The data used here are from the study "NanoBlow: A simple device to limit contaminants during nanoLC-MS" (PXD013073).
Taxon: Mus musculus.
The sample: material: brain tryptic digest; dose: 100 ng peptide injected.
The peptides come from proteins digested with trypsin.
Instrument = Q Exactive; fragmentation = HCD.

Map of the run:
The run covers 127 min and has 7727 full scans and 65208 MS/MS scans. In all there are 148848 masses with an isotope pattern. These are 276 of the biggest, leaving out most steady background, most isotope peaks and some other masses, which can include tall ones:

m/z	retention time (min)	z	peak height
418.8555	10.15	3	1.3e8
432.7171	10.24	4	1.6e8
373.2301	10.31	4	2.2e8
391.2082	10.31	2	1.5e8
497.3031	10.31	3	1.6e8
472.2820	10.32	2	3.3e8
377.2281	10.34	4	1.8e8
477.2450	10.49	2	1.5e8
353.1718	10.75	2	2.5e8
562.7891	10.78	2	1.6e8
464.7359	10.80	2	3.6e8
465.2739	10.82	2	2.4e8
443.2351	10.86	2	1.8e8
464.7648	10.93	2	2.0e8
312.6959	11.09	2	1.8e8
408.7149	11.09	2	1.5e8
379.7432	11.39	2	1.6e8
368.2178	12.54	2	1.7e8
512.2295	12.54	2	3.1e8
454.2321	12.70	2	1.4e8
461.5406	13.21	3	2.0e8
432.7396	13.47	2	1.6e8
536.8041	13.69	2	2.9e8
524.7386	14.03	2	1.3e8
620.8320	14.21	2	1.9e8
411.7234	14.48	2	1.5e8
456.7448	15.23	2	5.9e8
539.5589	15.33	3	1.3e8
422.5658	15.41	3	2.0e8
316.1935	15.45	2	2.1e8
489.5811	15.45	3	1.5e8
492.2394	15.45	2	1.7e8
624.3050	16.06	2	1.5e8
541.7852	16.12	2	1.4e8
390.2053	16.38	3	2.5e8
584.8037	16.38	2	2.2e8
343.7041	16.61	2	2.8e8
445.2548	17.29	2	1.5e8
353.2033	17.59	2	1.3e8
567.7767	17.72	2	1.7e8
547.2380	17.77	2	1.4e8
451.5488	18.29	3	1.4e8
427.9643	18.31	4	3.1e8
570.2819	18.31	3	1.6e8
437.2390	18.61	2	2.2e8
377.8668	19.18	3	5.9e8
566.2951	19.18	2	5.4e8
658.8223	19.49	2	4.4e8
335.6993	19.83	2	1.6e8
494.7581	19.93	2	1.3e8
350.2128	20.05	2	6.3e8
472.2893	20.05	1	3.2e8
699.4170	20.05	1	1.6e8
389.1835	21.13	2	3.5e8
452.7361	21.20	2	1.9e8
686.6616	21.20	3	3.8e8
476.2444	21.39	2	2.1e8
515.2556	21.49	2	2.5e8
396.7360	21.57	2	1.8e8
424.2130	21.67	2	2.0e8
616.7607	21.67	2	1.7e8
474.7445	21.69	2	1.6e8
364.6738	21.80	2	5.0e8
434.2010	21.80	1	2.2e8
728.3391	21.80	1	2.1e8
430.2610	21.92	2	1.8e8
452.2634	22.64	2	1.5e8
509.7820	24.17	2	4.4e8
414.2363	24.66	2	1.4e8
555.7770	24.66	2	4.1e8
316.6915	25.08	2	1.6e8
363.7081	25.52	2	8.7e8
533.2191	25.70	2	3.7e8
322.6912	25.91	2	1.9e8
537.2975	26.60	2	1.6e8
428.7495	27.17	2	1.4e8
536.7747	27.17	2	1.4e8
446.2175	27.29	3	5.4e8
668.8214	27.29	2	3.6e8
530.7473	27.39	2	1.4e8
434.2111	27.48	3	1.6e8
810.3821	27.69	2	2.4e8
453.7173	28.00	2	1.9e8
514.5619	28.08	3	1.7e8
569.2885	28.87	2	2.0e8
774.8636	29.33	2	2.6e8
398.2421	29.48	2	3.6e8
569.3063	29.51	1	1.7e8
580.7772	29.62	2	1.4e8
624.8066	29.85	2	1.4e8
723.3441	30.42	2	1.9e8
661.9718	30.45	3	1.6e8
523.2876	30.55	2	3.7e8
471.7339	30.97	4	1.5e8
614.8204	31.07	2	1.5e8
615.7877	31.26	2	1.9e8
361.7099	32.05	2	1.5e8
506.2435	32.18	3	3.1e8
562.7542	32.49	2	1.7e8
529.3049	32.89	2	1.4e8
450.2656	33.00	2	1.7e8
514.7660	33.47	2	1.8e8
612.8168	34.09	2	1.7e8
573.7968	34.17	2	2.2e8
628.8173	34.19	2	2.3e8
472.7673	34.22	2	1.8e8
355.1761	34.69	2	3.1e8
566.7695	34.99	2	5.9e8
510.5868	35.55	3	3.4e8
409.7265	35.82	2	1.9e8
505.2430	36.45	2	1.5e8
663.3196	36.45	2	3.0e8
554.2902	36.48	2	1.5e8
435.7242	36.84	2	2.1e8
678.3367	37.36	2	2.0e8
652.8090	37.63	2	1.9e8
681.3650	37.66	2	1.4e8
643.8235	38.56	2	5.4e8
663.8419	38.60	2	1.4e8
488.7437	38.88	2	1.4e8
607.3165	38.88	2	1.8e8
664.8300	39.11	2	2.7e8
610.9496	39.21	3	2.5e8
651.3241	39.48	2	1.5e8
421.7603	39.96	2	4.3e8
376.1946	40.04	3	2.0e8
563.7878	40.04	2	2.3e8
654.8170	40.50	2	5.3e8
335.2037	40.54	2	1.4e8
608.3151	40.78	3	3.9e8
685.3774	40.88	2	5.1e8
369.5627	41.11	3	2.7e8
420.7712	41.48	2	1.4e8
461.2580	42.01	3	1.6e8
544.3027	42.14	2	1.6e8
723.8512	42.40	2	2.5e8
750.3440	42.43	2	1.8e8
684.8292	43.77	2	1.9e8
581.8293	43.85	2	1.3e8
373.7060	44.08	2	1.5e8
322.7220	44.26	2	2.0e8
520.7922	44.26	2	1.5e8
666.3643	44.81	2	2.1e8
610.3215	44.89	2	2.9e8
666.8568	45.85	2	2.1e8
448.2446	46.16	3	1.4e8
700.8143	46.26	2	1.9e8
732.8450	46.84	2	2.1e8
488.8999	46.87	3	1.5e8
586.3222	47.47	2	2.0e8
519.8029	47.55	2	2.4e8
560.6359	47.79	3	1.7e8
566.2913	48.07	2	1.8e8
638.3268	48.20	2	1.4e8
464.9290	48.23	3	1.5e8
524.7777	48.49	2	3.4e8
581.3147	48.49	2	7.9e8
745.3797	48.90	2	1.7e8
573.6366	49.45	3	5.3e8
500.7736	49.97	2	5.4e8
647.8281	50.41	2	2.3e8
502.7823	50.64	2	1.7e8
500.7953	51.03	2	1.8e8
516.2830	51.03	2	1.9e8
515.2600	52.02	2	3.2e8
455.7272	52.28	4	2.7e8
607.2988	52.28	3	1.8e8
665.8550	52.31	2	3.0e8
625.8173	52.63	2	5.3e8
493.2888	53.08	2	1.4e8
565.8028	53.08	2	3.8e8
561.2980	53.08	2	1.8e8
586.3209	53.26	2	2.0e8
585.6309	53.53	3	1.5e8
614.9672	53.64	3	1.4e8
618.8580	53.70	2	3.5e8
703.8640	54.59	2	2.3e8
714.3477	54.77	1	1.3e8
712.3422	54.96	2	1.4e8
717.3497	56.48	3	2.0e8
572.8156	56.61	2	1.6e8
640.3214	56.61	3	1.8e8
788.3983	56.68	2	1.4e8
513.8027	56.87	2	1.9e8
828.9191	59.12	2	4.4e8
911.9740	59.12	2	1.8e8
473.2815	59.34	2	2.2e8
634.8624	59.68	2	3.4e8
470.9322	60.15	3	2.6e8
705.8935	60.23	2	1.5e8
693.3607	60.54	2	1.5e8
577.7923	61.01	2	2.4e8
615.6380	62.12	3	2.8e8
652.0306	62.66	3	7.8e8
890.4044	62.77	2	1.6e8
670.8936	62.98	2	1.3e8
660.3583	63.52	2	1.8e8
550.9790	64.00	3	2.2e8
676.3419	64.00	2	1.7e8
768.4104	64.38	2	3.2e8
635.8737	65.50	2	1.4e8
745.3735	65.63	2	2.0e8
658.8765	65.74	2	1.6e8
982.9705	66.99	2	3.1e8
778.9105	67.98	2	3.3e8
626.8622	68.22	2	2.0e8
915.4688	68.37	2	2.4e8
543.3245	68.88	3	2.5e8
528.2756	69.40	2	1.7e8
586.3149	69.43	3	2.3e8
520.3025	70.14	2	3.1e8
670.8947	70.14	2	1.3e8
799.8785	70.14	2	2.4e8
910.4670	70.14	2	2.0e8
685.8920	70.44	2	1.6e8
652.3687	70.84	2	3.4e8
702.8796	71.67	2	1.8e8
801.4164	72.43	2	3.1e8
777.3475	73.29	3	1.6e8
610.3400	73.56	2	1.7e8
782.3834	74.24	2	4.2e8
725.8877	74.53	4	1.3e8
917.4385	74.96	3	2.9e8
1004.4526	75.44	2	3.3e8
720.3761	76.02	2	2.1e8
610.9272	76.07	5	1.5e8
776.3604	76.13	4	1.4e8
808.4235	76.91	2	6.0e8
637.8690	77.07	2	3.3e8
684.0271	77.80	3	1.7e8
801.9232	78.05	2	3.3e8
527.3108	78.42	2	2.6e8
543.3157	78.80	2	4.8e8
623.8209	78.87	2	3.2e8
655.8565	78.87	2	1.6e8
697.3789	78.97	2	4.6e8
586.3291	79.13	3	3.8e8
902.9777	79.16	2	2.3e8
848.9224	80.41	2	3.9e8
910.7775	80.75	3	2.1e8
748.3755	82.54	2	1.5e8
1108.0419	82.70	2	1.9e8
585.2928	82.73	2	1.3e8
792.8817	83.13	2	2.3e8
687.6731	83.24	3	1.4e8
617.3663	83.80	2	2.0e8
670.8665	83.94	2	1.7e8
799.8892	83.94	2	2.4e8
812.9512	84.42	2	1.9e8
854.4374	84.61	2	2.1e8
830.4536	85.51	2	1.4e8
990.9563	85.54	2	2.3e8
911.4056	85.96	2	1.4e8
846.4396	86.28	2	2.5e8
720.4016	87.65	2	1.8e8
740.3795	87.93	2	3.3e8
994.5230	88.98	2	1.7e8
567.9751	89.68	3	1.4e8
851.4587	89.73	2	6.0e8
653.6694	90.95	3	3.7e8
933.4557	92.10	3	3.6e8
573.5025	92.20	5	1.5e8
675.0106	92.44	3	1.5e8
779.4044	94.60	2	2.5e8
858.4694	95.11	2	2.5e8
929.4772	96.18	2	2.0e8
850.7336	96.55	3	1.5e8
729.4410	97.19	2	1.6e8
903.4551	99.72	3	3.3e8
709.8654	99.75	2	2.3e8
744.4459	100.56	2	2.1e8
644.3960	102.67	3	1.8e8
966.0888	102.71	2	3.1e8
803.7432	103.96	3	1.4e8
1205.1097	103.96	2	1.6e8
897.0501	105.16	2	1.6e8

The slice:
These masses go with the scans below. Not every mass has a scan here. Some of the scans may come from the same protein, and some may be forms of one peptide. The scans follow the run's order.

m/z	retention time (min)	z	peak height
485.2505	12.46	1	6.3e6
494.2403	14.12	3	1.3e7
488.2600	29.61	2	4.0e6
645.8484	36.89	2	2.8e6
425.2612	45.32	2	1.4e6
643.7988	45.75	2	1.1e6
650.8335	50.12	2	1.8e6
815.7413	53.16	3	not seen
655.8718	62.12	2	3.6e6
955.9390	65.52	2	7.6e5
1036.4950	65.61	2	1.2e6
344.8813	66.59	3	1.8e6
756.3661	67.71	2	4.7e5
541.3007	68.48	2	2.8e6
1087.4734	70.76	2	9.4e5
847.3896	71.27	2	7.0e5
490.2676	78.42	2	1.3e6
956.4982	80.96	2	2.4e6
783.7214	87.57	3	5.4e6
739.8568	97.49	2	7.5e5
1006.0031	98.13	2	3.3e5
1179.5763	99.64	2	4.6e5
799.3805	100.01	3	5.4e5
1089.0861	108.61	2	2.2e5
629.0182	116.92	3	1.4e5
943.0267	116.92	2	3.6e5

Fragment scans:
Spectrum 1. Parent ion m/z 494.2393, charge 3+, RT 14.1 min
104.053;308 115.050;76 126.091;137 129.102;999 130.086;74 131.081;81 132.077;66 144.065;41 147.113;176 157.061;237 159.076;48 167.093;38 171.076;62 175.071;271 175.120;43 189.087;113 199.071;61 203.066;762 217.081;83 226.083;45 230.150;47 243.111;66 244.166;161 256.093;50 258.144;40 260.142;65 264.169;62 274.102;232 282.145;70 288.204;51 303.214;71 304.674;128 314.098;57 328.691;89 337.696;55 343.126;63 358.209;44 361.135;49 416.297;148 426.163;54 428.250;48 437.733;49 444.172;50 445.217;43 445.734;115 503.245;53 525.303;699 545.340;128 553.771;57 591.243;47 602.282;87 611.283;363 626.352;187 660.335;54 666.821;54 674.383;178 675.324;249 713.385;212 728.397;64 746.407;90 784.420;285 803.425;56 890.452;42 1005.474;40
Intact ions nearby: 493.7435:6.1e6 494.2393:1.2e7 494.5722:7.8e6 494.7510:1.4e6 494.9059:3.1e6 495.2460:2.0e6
Suggested sequence: KMKDTDSEEEIR
Confidence: outside chance
Competing matches: TGTAEMSSILE[Carbamidomethyl]ER [outside chance]; TGTAEMSSILEE[Carbamidomethyl]R [outside chance]
From: Calmodulin-1 (Calm1, P0DP26) (or a close relative), if the peptide is right
Ions assigned (first sequence):
y1	175.120
y2	288.204
y5	675.324
y10++	611.283
b2	260.142
y10-H2O++	602.282
Imm-M	104.053

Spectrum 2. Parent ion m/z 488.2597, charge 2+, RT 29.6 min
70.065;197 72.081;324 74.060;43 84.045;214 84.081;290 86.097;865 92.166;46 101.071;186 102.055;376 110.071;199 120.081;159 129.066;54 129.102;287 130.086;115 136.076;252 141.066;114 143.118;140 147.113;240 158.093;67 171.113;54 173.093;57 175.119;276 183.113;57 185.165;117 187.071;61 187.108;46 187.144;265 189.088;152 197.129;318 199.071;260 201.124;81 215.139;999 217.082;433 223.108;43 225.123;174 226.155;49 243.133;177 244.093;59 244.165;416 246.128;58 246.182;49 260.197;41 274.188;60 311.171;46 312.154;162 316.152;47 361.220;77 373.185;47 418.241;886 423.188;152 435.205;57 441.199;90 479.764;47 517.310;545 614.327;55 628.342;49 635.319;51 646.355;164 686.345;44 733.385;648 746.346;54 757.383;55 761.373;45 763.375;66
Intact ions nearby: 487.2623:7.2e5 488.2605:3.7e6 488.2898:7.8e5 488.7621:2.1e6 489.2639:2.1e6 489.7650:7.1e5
Suggested sequence: ELSEVGSVR
Confidence: secure
From: Plectin (Plec, Q9QXS1)
Ions assigned:
y1	175.119
y2	274.188
y3	361.220
y4	418.241
y5	517.310
y6	646.355
y7	733.385
b2	243.133
y1-NH3	158.093
y6-H2O	628.342
b2-H2O	225.123
b3-H2O	312.154
b4-H2O	441.199
a1	102.055
a2	215.139
internal LS-H2O	183.113
internal SV	187.108
internal SE-CO	189.088
internal SE-H2O	199.071
internal LS	201.124
internal SE	217.082
internal SEV	316.152
Imm-V	72.081
Imm-E-H2O	84.045
Imm-L/I	86.097

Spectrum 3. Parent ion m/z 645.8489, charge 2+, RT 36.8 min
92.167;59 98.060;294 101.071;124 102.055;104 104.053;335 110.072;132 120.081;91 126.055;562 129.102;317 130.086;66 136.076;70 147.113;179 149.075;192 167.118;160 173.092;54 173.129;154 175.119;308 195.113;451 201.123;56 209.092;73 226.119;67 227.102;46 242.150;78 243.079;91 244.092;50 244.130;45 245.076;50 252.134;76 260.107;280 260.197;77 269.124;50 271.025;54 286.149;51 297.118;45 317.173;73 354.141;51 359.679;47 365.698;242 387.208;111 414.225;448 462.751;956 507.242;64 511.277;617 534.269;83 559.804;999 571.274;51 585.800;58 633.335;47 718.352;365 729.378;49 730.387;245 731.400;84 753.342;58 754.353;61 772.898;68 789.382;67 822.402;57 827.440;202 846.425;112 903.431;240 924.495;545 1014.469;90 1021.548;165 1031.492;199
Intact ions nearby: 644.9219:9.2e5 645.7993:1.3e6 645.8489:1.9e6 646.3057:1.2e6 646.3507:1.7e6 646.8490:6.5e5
Suggested sequence: ATPPPPPPPTYR
Confidence: secure
From: SH3-containing GRB2-like protein 3-interacting protein 1 (Sgip1, Q8VD37)
Ions assigned:
y1	175.119
y5	633.335
y6	730.387
y6++	365.698
y7	827.440
y7++	414.225
y8	924.495
y8++	462.751
y9	1021.548
y9++	511.277
y10++	559.804
b2	173.092
b3-H2O	252.134
a3	242.150
internal PP-CO	167.118
internal PP	195.113
Imm-Y	136.076

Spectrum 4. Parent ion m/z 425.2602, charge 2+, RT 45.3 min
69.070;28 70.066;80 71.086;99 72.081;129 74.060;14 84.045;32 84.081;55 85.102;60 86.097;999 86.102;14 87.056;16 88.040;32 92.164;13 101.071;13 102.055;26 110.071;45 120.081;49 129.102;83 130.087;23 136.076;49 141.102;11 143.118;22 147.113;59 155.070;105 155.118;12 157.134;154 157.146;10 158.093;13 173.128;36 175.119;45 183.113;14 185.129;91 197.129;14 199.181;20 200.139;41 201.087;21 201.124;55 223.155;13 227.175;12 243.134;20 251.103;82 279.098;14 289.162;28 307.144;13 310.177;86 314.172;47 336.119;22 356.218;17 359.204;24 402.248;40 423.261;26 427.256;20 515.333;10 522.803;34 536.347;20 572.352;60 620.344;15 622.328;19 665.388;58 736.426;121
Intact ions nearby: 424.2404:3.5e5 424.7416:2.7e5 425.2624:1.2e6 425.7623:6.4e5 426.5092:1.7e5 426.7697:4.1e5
Suggested sequence: IAELIYK
Confidence: secure
From: cGMP-dependent 3',5'-cyclic phosphodiesterase (Pde2a, Q922S4)
Ions assigned:
y1	147.113
y2	310.177
y3	423.261
y4	536.347
y5	665.388
y6	736.426
b2	185.129
b3	314.172
b4	427.256
y1-H2O	129.102
y1-NH3	130.087
a2	157.134
internal LI-CO	199.181
internal AE	201.087
internal LI	227.175
internal EL	243.134
internal ELI	356.218
Imm-E-H2O	84.045
Imm-K-NH3	84.081
Imm-L/I	86.097
Imm-E	102.055
Imm-Y	136.076

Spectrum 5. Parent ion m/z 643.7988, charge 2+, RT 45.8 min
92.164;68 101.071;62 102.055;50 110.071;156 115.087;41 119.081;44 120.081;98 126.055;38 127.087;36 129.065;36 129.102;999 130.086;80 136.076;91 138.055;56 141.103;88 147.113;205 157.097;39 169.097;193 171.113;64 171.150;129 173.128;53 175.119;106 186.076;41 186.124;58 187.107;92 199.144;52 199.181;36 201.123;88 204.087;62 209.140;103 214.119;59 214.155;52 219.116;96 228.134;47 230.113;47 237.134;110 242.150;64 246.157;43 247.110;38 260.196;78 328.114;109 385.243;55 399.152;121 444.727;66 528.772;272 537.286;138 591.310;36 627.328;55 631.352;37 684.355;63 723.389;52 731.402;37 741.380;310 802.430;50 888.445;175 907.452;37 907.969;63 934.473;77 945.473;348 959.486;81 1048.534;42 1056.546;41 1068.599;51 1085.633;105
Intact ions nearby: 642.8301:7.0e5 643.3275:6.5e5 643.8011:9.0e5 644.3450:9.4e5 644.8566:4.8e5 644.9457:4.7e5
Suggested sequence: DDPAFGGPFHAR
Confidence: secure
From: Mitochondrial outer membrane protein SLC25A46 (Slc25a46, Q9CQS4)
Ions assigned:
y1	175.119
y2	246.157
y5	627.328
y6	684.355
y7	741.380
y8	888.445
y8++	444.727
y9	959.486
y10	1056.546
y10++	528.772
b3	328.114
b4	399.152
Imm-H	110.071
Imm-F	120.081

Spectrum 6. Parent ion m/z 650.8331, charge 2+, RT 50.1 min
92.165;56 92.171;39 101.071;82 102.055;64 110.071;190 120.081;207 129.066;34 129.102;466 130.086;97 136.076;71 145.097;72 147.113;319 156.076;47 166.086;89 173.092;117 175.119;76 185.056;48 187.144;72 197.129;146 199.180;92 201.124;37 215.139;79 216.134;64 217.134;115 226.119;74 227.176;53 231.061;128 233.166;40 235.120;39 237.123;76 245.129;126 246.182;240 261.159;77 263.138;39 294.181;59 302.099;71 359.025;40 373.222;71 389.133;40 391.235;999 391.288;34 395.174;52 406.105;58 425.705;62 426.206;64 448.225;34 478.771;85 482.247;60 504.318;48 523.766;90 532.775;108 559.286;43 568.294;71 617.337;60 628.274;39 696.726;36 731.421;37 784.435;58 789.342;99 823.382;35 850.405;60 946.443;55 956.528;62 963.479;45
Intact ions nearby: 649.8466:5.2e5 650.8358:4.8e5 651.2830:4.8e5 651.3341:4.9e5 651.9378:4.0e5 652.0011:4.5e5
Suggested sequence: DDASKPVHLTAF
Confidence: secure
From: Large ribosomal subunit protein uL3 (Rpl3, P27659)
Ions assigned:
y1	166.086
y2	237.123
y7	784.435
b2	231.061
b3	302.099
b4	389.133
b8	850.405
b8++	425.705
b9	963.479
b9++	482.247
b10++	532.775
b11++	568.294
b10-H2O++	523.766
b11-H2O++	559.286
Imm-H	110.071
Imm-F	120.081
b8++ 13C	426.206

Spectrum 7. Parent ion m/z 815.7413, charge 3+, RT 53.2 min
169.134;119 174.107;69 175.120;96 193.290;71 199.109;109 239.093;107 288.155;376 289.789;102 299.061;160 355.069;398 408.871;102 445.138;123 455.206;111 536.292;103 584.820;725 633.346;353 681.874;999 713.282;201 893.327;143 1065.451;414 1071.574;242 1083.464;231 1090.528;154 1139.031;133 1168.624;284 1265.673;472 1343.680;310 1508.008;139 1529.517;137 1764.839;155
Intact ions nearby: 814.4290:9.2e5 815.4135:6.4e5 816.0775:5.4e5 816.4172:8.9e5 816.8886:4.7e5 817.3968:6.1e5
Suggested sequence: HNESSTGPVSSPPPPGGPLTLSSSR
Confidence: probable
From: Disheveled-associated activator of morphogenesis 2 (Daam2, Q80U19)
Ions assigned:
y1	175.120
y11	1071.574
y11++	536.292
y12	1168.624
y12++	584.820
y13	1265.673
y13++	633.346
y14++	681.874
b7	713.282
b9++	455.206
b11	1083.464
b11-H2O	1065.451
internal LSS	288.155

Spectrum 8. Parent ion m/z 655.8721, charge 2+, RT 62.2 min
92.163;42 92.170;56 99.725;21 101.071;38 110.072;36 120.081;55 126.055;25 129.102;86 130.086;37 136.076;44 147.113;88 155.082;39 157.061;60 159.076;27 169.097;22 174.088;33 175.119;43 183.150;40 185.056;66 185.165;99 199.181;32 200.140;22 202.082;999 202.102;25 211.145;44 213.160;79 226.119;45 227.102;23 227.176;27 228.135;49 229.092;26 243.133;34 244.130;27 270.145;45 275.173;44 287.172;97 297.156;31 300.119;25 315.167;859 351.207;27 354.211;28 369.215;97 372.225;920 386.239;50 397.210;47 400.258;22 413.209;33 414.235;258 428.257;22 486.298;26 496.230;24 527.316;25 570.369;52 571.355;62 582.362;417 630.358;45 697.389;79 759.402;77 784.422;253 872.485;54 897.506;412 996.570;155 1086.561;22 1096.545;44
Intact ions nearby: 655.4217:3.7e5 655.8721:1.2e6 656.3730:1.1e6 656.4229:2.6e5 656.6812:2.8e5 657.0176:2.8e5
Suggested sequence: SNLVISDPIPGAK
Confidence: probable
Competing matches: AKDVLAKFQYK [outside chance]
From: BAR/IMD domain-containing adapter protein 2 (Baiap2, Q8BKX1)
Ions assigned (first sequence):
y1	147.113
y3	275.173
y4	372.225
y6	582.362
y7	697.389
y8	784.422
y9	897.506
y10	996.570
b2	202.082
b3	315.167
b4	414.235
b5	527.316
y1-H2O	129.102
y1-NH3	130.086
y2-H2O	200.140
y4-H2O	354.211
b2-NH3	185.056
b3-H2O	297.156
b4-NH3	397.210
a2	174.088
a3	287.172
a4	386.239
internal PG	155.082
internal PI-CO	183.150
internal LV-CO	185.165
internal PI	211.145
internal LV	213.160
internal PGA	226.119
internal NL	228.135
internal SDP	300.119

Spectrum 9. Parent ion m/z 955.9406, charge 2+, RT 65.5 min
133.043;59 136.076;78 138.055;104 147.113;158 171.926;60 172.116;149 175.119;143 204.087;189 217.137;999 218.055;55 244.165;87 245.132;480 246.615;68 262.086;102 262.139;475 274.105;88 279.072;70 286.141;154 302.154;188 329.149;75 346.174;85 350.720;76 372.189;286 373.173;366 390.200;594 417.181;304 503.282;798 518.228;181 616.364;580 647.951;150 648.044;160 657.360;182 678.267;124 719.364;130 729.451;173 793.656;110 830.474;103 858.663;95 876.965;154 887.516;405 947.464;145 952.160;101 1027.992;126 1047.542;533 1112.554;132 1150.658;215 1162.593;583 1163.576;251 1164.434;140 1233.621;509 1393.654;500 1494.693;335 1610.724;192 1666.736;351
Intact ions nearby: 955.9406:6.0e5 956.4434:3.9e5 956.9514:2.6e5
Suggested sequence: MLGDTC[Carbamidomethyl]ADC[Carbamidomethyl]GTILLQDK
Confidence: secure
From: Protein ZNRD2 (Znrd2, P56873)
Ions assigned:
y1	147.113
y2	262.139
y3	390.200
y4	503.282
y5	616.364
y6	729.451
y8	887.516
y9	1047.542
y10	1162.593
y11	1233.621
y12	1393.654
y13	1494.693
y15	1666.736
b2	245.132
b3	302.154
b4	417.181
b5	518.228
b6	678.267
y3-H2O	372.189
y3-NH3	373.173
a2	217.137
internal TC[Carbamidomethyl]	262.086
internal GDT	274.105
internal LGD	286.141
Imm-C(cam)	133.043

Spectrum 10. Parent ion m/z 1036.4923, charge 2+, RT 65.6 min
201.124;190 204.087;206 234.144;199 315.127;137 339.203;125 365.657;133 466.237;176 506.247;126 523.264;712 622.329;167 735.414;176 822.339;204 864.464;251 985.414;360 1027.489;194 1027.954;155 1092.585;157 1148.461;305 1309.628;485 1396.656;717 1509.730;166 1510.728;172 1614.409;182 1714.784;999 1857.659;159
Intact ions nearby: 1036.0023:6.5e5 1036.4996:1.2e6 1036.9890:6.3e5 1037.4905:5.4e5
Suggested sequence: TSEGSTLSGC[Carbamidomethyl]DIELVGAGYR
Confidence: probable
From: SH3-containing GRB2-like protein 3-interacting protein 1 (Sgip1, Q8VD37)
Ions assigned:
y4	466.237
y5	523.264
y6	622.329
y7	735.414
y8	864.464
y10	1092.585
y12	1309.628
y13	1396.656
y14	1509.730
precursor-H2O++	1027.489
precursor-NH3++	1027.954
internal LS	201.124
y14 13C	1510.728

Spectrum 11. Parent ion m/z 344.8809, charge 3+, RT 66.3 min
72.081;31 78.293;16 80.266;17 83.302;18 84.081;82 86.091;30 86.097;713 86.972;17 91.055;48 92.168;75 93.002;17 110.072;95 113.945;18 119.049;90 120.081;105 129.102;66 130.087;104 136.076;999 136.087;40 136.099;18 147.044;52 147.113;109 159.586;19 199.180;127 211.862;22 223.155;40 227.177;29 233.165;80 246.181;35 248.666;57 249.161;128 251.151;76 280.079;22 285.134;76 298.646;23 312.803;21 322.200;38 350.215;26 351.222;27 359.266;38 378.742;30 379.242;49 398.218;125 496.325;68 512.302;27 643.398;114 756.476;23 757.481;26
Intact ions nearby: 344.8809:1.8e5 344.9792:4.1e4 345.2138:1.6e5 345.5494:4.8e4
Suggested sequence: YLLFHLVK
Confidence: secure
From: NADH dehydrogenase [ubiquinone] 1 alpha subcomplex subunit 9, mitochondrial (Ndufa9, Q9DC69)
Ions assigned:
y1	147.113
y2	246.181
y3	359.266
y4	496.325
y4++	248.666
y5	643.398
y5++	322.200
y6	756.476
y6++	378.742
y1-H2O	129.102
y1-NH3	130.087
a2	249.161
internal LL-CO	199.180
internal HL-CO	223.155
internal LL	227.177
internal HL	251.151
internal FH	285.134
internal LFH	398.218
Imm-V	72.081
Imm-K-NH3	84.081
Imm-L/I	86.097
Imm-H	110.072
Imm-F	120.081
Imm-Y	136.076

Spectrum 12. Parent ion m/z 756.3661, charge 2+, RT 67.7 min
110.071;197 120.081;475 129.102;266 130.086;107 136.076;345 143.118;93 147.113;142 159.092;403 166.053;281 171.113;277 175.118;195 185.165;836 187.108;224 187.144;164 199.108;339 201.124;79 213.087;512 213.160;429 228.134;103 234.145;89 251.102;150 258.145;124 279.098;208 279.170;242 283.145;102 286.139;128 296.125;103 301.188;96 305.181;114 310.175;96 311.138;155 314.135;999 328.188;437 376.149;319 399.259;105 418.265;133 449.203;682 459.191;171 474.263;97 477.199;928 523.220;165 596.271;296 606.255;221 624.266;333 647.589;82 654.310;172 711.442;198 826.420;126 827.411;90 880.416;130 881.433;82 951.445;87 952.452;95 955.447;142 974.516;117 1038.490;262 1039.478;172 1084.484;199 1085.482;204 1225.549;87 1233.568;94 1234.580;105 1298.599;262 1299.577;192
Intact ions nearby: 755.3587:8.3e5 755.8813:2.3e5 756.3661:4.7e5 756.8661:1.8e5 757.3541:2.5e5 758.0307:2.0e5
Suggested sequence: LVDVEEMNYLASK picked at isotope +1
Confidence: outside chance
Competing matches: LVDVEEMN[Deamidated]YLASK [outside chance]
From: Long-chain-fatty-acid--CoA ligase 1 (Acsl1, P41216), if the peptide is right
Ions assigned (first sequence):
y1	147.113
y2	234.145
y3	305.181
y4	418.265
y7	826.420
y8	955.447
y9	1084.484
y11	1298.599
b2	213.160
b3	328.188
y1-H2O	129.102
y1-NH3	130.086
b3-H2O	310.175
a2	185.165
Imm-Y	136.076
y9 13C	1085.482

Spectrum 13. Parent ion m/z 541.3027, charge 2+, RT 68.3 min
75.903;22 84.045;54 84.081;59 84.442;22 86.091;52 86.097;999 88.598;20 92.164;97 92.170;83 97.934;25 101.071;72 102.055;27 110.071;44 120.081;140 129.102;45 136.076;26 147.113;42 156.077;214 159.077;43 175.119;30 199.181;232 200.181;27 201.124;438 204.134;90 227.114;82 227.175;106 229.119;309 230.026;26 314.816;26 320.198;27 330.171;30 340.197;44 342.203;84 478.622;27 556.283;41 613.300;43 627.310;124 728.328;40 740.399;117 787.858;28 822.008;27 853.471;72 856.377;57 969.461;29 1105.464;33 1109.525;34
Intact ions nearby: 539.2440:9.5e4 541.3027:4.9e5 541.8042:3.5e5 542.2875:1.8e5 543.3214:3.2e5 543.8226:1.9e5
Suggested sequence: DIILATDLAH
Confidence: secure
From: cGMP-dependent 3',5'-cyclic phosphodiesterase (Pde2a, Q922S4)
Ions assigned:
y1	156.077
y2	227.114
y3	340.197
y6	627.310
y7	740.399
y8	853.471
b2	229.119
b3	342.203
a2	201.124
internal II-CO	199.181
internal II	227.175
Imm-L/I	86.097
Imm-H	110.071

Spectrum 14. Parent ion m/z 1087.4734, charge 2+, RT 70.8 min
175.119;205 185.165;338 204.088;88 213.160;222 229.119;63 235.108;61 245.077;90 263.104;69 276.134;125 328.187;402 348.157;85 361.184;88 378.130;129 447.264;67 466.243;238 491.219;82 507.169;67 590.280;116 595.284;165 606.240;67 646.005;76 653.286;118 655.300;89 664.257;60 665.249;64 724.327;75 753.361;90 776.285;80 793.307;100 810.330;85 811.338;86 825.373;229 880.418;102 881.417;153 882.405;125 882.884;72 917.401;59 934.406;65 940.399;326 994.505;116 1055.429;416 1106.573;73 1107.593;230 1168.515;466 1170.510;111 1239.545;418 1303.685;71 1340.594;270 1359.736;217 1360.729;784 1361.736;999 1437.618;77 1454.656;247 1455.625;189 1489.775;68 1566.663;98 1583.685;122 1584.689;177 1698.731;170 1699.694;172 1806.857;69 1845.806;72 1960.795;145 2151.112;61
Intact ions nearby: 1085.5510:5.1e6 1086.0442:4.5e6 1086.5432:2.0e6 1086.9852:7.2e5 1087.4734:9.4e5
Suggested sequence: VIDFDENTALDDTEEGSFR picked at isotope +1
Confidence: uncertain
Competing matches: VIDFDEN[Deamidated]TALDDTEEGSFR [outside chance]
From: Reticulocalbin-2 (Rcn2, Q8BP92)
Ions assigned (first sequence):
y1	175.119
y4	466.243
y5	595.284
y6	724.327
y7	825.373
y8	940.399
y9	1055.429
y10	1168.515
y11	1239.545
y12	1340.594
y13	1454.656
y14	1583.685
y15	1698.731
y16	1845.806
y17	1960.795
b2	213.160
b3	328.187
b5	590.280
b8	934.406
y13-NH3	1437.618
y14-NH3	1566.663
b8-NH3	917.401
a2	185.165
internal ID	229.119
internal SF	235.108
internal DE	245.077
internal DF	263.104
internal DFD	378.130
y14 13C	1584.689

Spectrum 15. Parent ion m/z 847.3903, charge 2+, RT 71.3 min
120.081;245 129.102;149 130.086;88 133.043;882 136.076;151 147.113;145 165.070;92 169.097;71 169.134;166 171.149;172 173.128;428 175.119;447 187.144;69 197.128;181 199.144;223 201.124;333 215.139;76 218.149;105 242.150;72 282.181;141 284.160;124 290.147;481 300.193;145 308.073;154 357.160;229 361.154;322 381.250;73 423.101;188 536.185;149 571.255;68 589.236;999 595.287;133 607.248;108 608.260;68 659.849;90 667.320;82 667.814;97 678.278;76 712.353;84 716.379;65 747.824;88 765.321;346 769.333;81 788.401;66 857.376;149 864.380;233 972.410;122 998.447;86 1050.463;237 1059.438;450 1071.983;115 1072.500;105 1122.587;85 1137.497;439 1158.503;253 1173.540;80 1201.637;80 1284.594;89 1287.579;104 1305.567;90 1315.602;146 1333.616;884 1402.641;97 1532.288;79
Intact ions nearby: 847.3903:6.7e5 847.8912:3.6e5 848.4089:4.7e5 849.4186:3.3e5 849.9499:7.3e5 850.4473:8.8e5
Suggested sequence: SLC[Carbamidomethyl]PVSWVSAW[Oxidation]DDR
Confidence: favoured
From: Cytochrome c oxidase subunit 6B1 (Cox6b1, P56391), if the peptide is right
Ions assigned:
y1	175.119
y2	290.147
y4	607.248
y5	678.278
y6	765.321
y7	864.380
y8	1050.463
y9	1137.497
y11	1333.616
y11++	667.320
b2	201.124
b3	361.154
y4-H2O	589.236
y11-H2O	1315.602
a2	173.128
internal PV-CO	169.134
internal PV	197.128
internal PVS	284.160
internal C[Carbamidomethyl]PV	357.160
Imm-C(cam)	133.043

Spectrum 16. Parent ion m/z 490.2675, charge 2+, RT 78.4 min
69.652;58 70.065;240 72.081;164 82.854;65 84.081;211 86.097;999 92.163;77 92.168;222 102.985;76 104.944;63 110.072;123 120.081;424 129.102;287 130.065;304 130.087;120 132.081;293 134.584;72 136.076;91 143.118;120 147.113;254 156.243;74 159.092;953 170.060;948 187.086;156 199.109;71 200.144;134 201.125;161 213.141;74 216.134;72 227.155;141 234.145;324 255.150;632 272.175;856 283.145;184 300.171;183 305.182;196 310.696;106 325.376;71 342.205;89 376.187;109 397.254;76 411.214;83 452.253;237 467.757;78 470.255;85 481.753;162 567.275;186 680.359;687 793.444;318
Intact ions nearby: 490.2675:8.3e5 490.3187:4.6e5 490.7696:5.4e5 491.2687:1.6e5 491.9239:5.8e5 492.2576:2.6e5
Suggested sequence: WLLDFASK
Confidence: secure
From: Long-chain-fatty-acid--CoA ligase 1 (Acsl1, P41216)
Ions assigned:
y1	147.113
y2	234.145
y3	305.182
y4	452.253
y5	567.275
y6	680.359
y7	793.444
b2	300.171
y1-H2O	129.102
y1-NH3	130.087
y2-H2O	216.134
a2	272.175
precursor-NH3++	481.753
internal LLD	342.205
internal LDF	376.187
Imm-K-NH3	84.081
Imm-L/I	86.097
Imm-F	120.081
Imm-W	159.092

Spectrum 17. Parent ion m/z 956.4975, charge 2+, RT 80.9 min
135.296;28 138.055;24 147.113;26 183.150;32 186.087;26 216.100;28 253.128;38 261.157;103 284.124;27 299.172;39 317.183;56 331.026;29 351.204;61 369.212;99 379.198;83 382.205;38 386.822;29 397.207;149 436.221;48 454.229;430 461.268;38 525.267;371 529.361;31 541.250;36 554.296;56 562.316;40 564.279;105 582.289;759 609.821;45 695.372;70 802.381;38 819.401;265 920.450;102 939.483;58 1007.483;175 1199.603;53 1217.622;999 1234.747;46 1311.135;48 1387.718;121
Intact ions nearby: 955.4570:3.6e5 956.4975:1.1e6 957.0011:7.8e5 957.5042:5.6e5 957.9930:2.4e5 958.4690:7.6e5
Suggested sequence: [Gln->pyro-Glu]-QATLGAGLPISTPC[Carbamidomethyl]TTVNK
Confidence: secure
From: Acetyl-CoA acetyltransferase, mitochondrial (Acat1, Q8QZT1)
Ions assigned:
y1	147.113
y2	261.157
y4	461.268
y5	562.316
y7	819.401
y8	920.450
y9	1007.483
y11	1217.622
y13	1387.718
b3	284.124
b4	397.207
b5	454.229
b6	525.267
b7	582.289
b8	695.372
y7-NH3	802.381
y11-H2O	1199.603
b4-H2O	379.198
b5-H2O	436.221
b7-H2O	564.279
a4	369.212
a7	554.296
internal GAG	186.087
internal LGAG	299.172

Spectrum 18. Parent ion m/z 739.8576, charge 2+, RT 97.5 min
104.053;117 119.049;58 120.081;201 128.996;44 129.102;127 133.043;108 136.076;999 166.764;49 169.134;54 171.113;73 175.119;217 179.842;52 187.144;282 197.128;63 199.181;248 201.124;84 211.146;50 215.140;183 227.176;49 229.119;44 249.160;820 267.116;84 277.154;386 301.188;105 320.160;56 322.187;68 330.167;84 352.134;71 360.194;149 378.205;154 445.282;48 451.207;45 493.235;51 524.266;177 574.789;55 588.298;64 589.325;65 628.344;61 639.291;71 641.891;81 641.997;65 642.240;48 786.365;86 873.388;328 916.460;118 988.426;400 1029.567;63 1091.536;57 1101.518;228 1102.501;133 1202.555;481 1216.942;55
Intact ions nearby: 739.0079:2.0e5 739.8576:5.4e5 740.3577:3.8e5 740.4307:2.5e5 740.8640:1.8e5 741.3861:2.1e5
Suggested sequence: YLTLDSFDAMFR
Confidence: secure
From: Cytoplasmic FMR1-interacting protein 1 (Cyfip1, Q7TMB8)
Ions assigned:
y1	175.119
y2	322.187
y4	524.266
y5	639.291
y6	786.365
y7	873.388
y8	988.426
y9	1101.518
y10	1202.555
b2	277.154
b3	378.205
b3-H2O	360.194
b5-H2O	588.298
a2	249.160
internal LT-CO	187.144
internal LT-H2O	197.128
internal LD-CO	201.124
internal LT	215.140
internal LD	229.119
internal TLD	330.167
Imm-M	104.053
Imm-F	120.081
Imm-Y	136.076

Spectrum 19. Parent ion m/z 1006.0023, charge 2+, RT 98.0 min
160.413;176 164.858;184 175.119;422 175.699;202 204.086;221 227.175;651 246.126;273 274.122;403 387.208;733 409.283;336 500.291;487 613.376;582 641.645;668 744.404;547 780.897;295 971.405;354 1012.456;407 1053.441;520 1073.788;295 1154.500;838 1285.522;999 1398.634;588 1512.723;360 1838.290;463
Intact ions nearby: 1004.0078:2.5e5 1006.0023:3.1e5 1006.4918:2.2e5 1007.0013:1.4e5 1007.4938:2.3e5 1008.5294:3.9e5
Suggested sequence: LLLC[Carbamidomethyl]LLMTSC[Carbamidomethyl]DLSDQTK
Confidence: probable
From: cGMP-dependent 3',5'-cyclic phosphodiesterase (Pde2a, Q922S4)
Ions assigned:
y9	1053.441
y10	1154.500
y11	1285.522
y12	1398.634
b2	227.175
b4	500.291
b5	613.376
internal LC[Carbamidomethyl]-CO	246.126
internal LC[Carbamidomethyl]	274.122
internal LLC[Carbamidomethyl]	387.208

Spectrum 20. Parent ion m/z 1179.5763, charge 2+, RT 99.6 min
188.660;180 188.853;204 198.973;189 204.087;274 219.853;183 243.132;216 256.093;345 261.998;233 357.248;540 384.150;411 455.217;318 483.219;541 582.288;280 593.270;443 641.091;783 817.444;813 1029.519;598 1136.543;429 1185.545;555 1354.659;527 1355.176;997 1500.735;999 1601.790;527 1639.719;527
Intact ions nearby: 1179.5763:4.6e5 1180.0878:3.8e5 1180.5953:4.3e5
Suggested sequence: LEVTWQTPSTWPDPESFPLK
Confidence: probable
From: Ciliary neurotrophic factor receptor subunit alpha (Cntfr, O88507)
Ions assigned:
y3	357.248
y7	817.444
y9	1029.519
y13	1500.735
y14	1601.790
b2	243.132

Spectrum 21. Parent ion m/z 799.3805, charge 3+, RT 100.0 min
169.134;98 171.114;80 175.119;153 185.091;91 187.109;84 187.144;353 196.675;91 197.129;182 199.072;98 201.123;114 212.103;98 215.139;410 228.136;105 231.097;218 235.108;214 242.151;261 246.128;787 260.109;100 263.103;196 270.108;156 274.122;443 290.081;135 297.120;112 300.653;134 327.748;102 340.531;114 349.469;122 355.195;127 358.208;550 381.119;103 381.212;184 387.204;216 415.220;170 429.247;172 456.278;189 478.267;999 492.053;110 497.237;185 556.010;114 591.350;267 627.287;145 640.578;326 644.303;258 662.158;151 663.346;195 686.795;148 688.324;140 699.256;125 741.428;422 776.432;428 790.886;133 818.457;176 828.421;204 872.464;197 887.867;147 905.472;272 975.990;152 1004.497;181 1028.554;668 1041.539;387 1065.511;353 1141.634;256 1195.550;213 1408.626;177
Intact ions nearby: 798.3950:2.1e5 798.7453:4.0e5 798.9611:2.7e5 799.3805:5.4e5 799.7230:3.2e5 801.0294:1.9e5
Suggested sequence: PGDINFLAC[Carbamidomethyl]TLEC[Carbamidomethyl]EGQLPSFK
Confidence: secure
From: Proenkephalin-A (Penk, P22005)
Ions assigned:
y3	381.212
y4	478.267
y5	591.350
y7	776.432
y8	905.472
y9	1065.511
b3	270.108
b5	497.237
b6	644.303
b8	828.421

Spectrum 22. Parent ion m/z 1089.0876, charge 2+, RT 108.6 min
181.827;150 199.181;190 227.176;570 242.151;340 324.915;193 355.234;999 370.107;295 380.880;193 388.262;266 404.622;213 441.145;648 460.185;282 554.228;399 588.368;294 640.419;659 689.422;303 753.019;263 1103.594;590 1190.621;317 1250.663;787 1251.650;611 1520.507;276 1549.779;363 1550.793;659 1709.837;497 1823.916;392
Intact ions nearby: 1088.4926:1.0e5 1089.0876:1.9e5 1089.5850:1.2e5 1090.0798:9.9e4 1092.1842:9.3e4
Suggested sequence: ILQLC[Carbamidomethyl]GELFDLDATSLQLK
Confidence: probable
From: cGMP-dependent 3',5'-cyclic phosphodiesterase (Pde2a, Q922S4)
Ions assigned:
y5	588.368
y6	689.422
y10	1103.594
y11	1250.663
y15	1709.837
b2	227.176
b3	355.234
a2	199.181
internal LQ	242.151
internal LC[Carbamidomethyl]GE	460.185

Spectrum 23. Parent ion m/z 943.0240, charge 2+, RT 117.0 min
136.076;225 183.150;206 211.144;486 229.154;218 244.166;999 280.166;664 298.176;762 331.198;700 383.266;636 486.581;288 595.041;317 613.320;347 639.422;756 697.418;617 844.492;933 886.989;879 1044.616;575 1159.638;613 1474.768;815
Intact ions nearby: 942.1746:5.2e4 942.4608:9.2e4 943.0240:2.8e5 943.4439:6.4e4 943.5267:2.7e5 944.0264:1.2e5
Suggested sequence: LPSISDLDSIFGPVLSPK
Confidence: secure
From: SH3-containing GRB2-like protein 3-interacting protein 1 (Sgip1, Q8VD37)
Ions assigned:
y2	244.166
y3	331.198
y7	697.418
y8	844.492
y10	1044.616
y11	1159.638
b2	211.144
b3	298.176
b6	613.320
b3-H2O	280.166
a2	183.150

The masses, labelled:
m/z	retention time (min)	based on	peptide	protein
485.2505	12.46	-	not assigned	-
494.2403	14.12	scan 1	KMKDTDSEEEIR (only a guess)	Calm1 (or a close relative), if the peptide is right
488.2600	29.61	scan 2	ELSEVGSVR	Plec
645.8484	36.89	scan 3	ATPPPPPPPTYR	Sgip1
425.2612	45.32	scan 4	IAELIYK	Pde2a
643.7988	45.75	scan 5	DDPAFGGPFHAR	Slc25a46
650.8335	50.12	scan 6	DDASKPVHLTAF	Rpl3
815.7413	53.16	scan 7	HNESSTGPVSSPPPPGGPLTLSSSR	Daam2
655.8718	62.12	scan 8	SNLVISDPIPGAK	Baiap2
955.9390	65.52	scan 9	MLGDTC[Carbamidomethyl]ADC[Carbamidomethyl]GTILLQDK	Znrd2
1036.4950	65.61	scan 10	TSEGSTLSGC[Carbamidomethyl]DIELVGAGYR	Sgip1
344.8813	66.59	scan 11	YLLFHLVK	Ndufa9
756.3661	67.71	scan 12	LVDVEEMNYLASK picked at isotope +1 (only a guess)	Acsl1, if the peptide is right
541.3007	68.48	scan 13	DIILATDLAH	Pde2a
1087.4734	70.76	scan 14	VIDFDENTALDDTEEGSFR picked at isotope +1 (uncertain)	Rcn2
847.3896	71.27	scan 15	SLC[Carbamidomethyl]PVSWVSAW[Oxidation]DDR (uncertain)	Cox6b1, if the peptide is right
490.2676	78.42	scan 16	WLLDFASK	Acsl1
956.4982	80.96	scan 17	[Gln->pyro-Glu]-QATLGAGLPISTPC[Carbamidomethyl]TTVNK	Acat1
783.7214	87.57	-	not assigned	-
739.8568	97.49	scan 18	YLTLDSFDAMFR	Cyfip1
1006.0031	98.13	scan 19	LLLC[Carbamidomethyl]LLMTSC[Carbamidomethyl]DLSDQTK	Pde2a
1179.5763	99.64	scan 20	LEVTWQTPSTWPDPESFPLK	Cntfr
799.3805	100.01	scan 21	PGDINFLAC[Carbamidomethyl]TLEC[Carbamidomethyl]EGQLPSFK	Penk
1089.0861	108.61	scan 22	ILQLC[Carbamidomethyl]GELFDLDATSLQLK	Pde2a
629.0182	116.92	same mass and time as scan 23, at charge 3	LPSISDLDSIFGPVLSPK	Sgip1
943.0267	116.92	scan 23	LPSISDLDSIFGPVLSPK	Sgip1

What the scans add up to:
- Scans 3, 10 and 23: 3 peptides of SH3-containing GRB2-like protein 3-interacting protein 1 (Sgip1, Q8VD37). These scans cover residues 285-302, 408-419 and 770-789 of its 806 residues.
- Scans 4, 13, 19 and 22: 4 peptides of cGMP-dependent 3',5'-cyclic phosphodiesterase (Pde2a, Q922S4). These scans cover residues 224-242, 762-771, 797-813 and 821-827 of its 939 residues.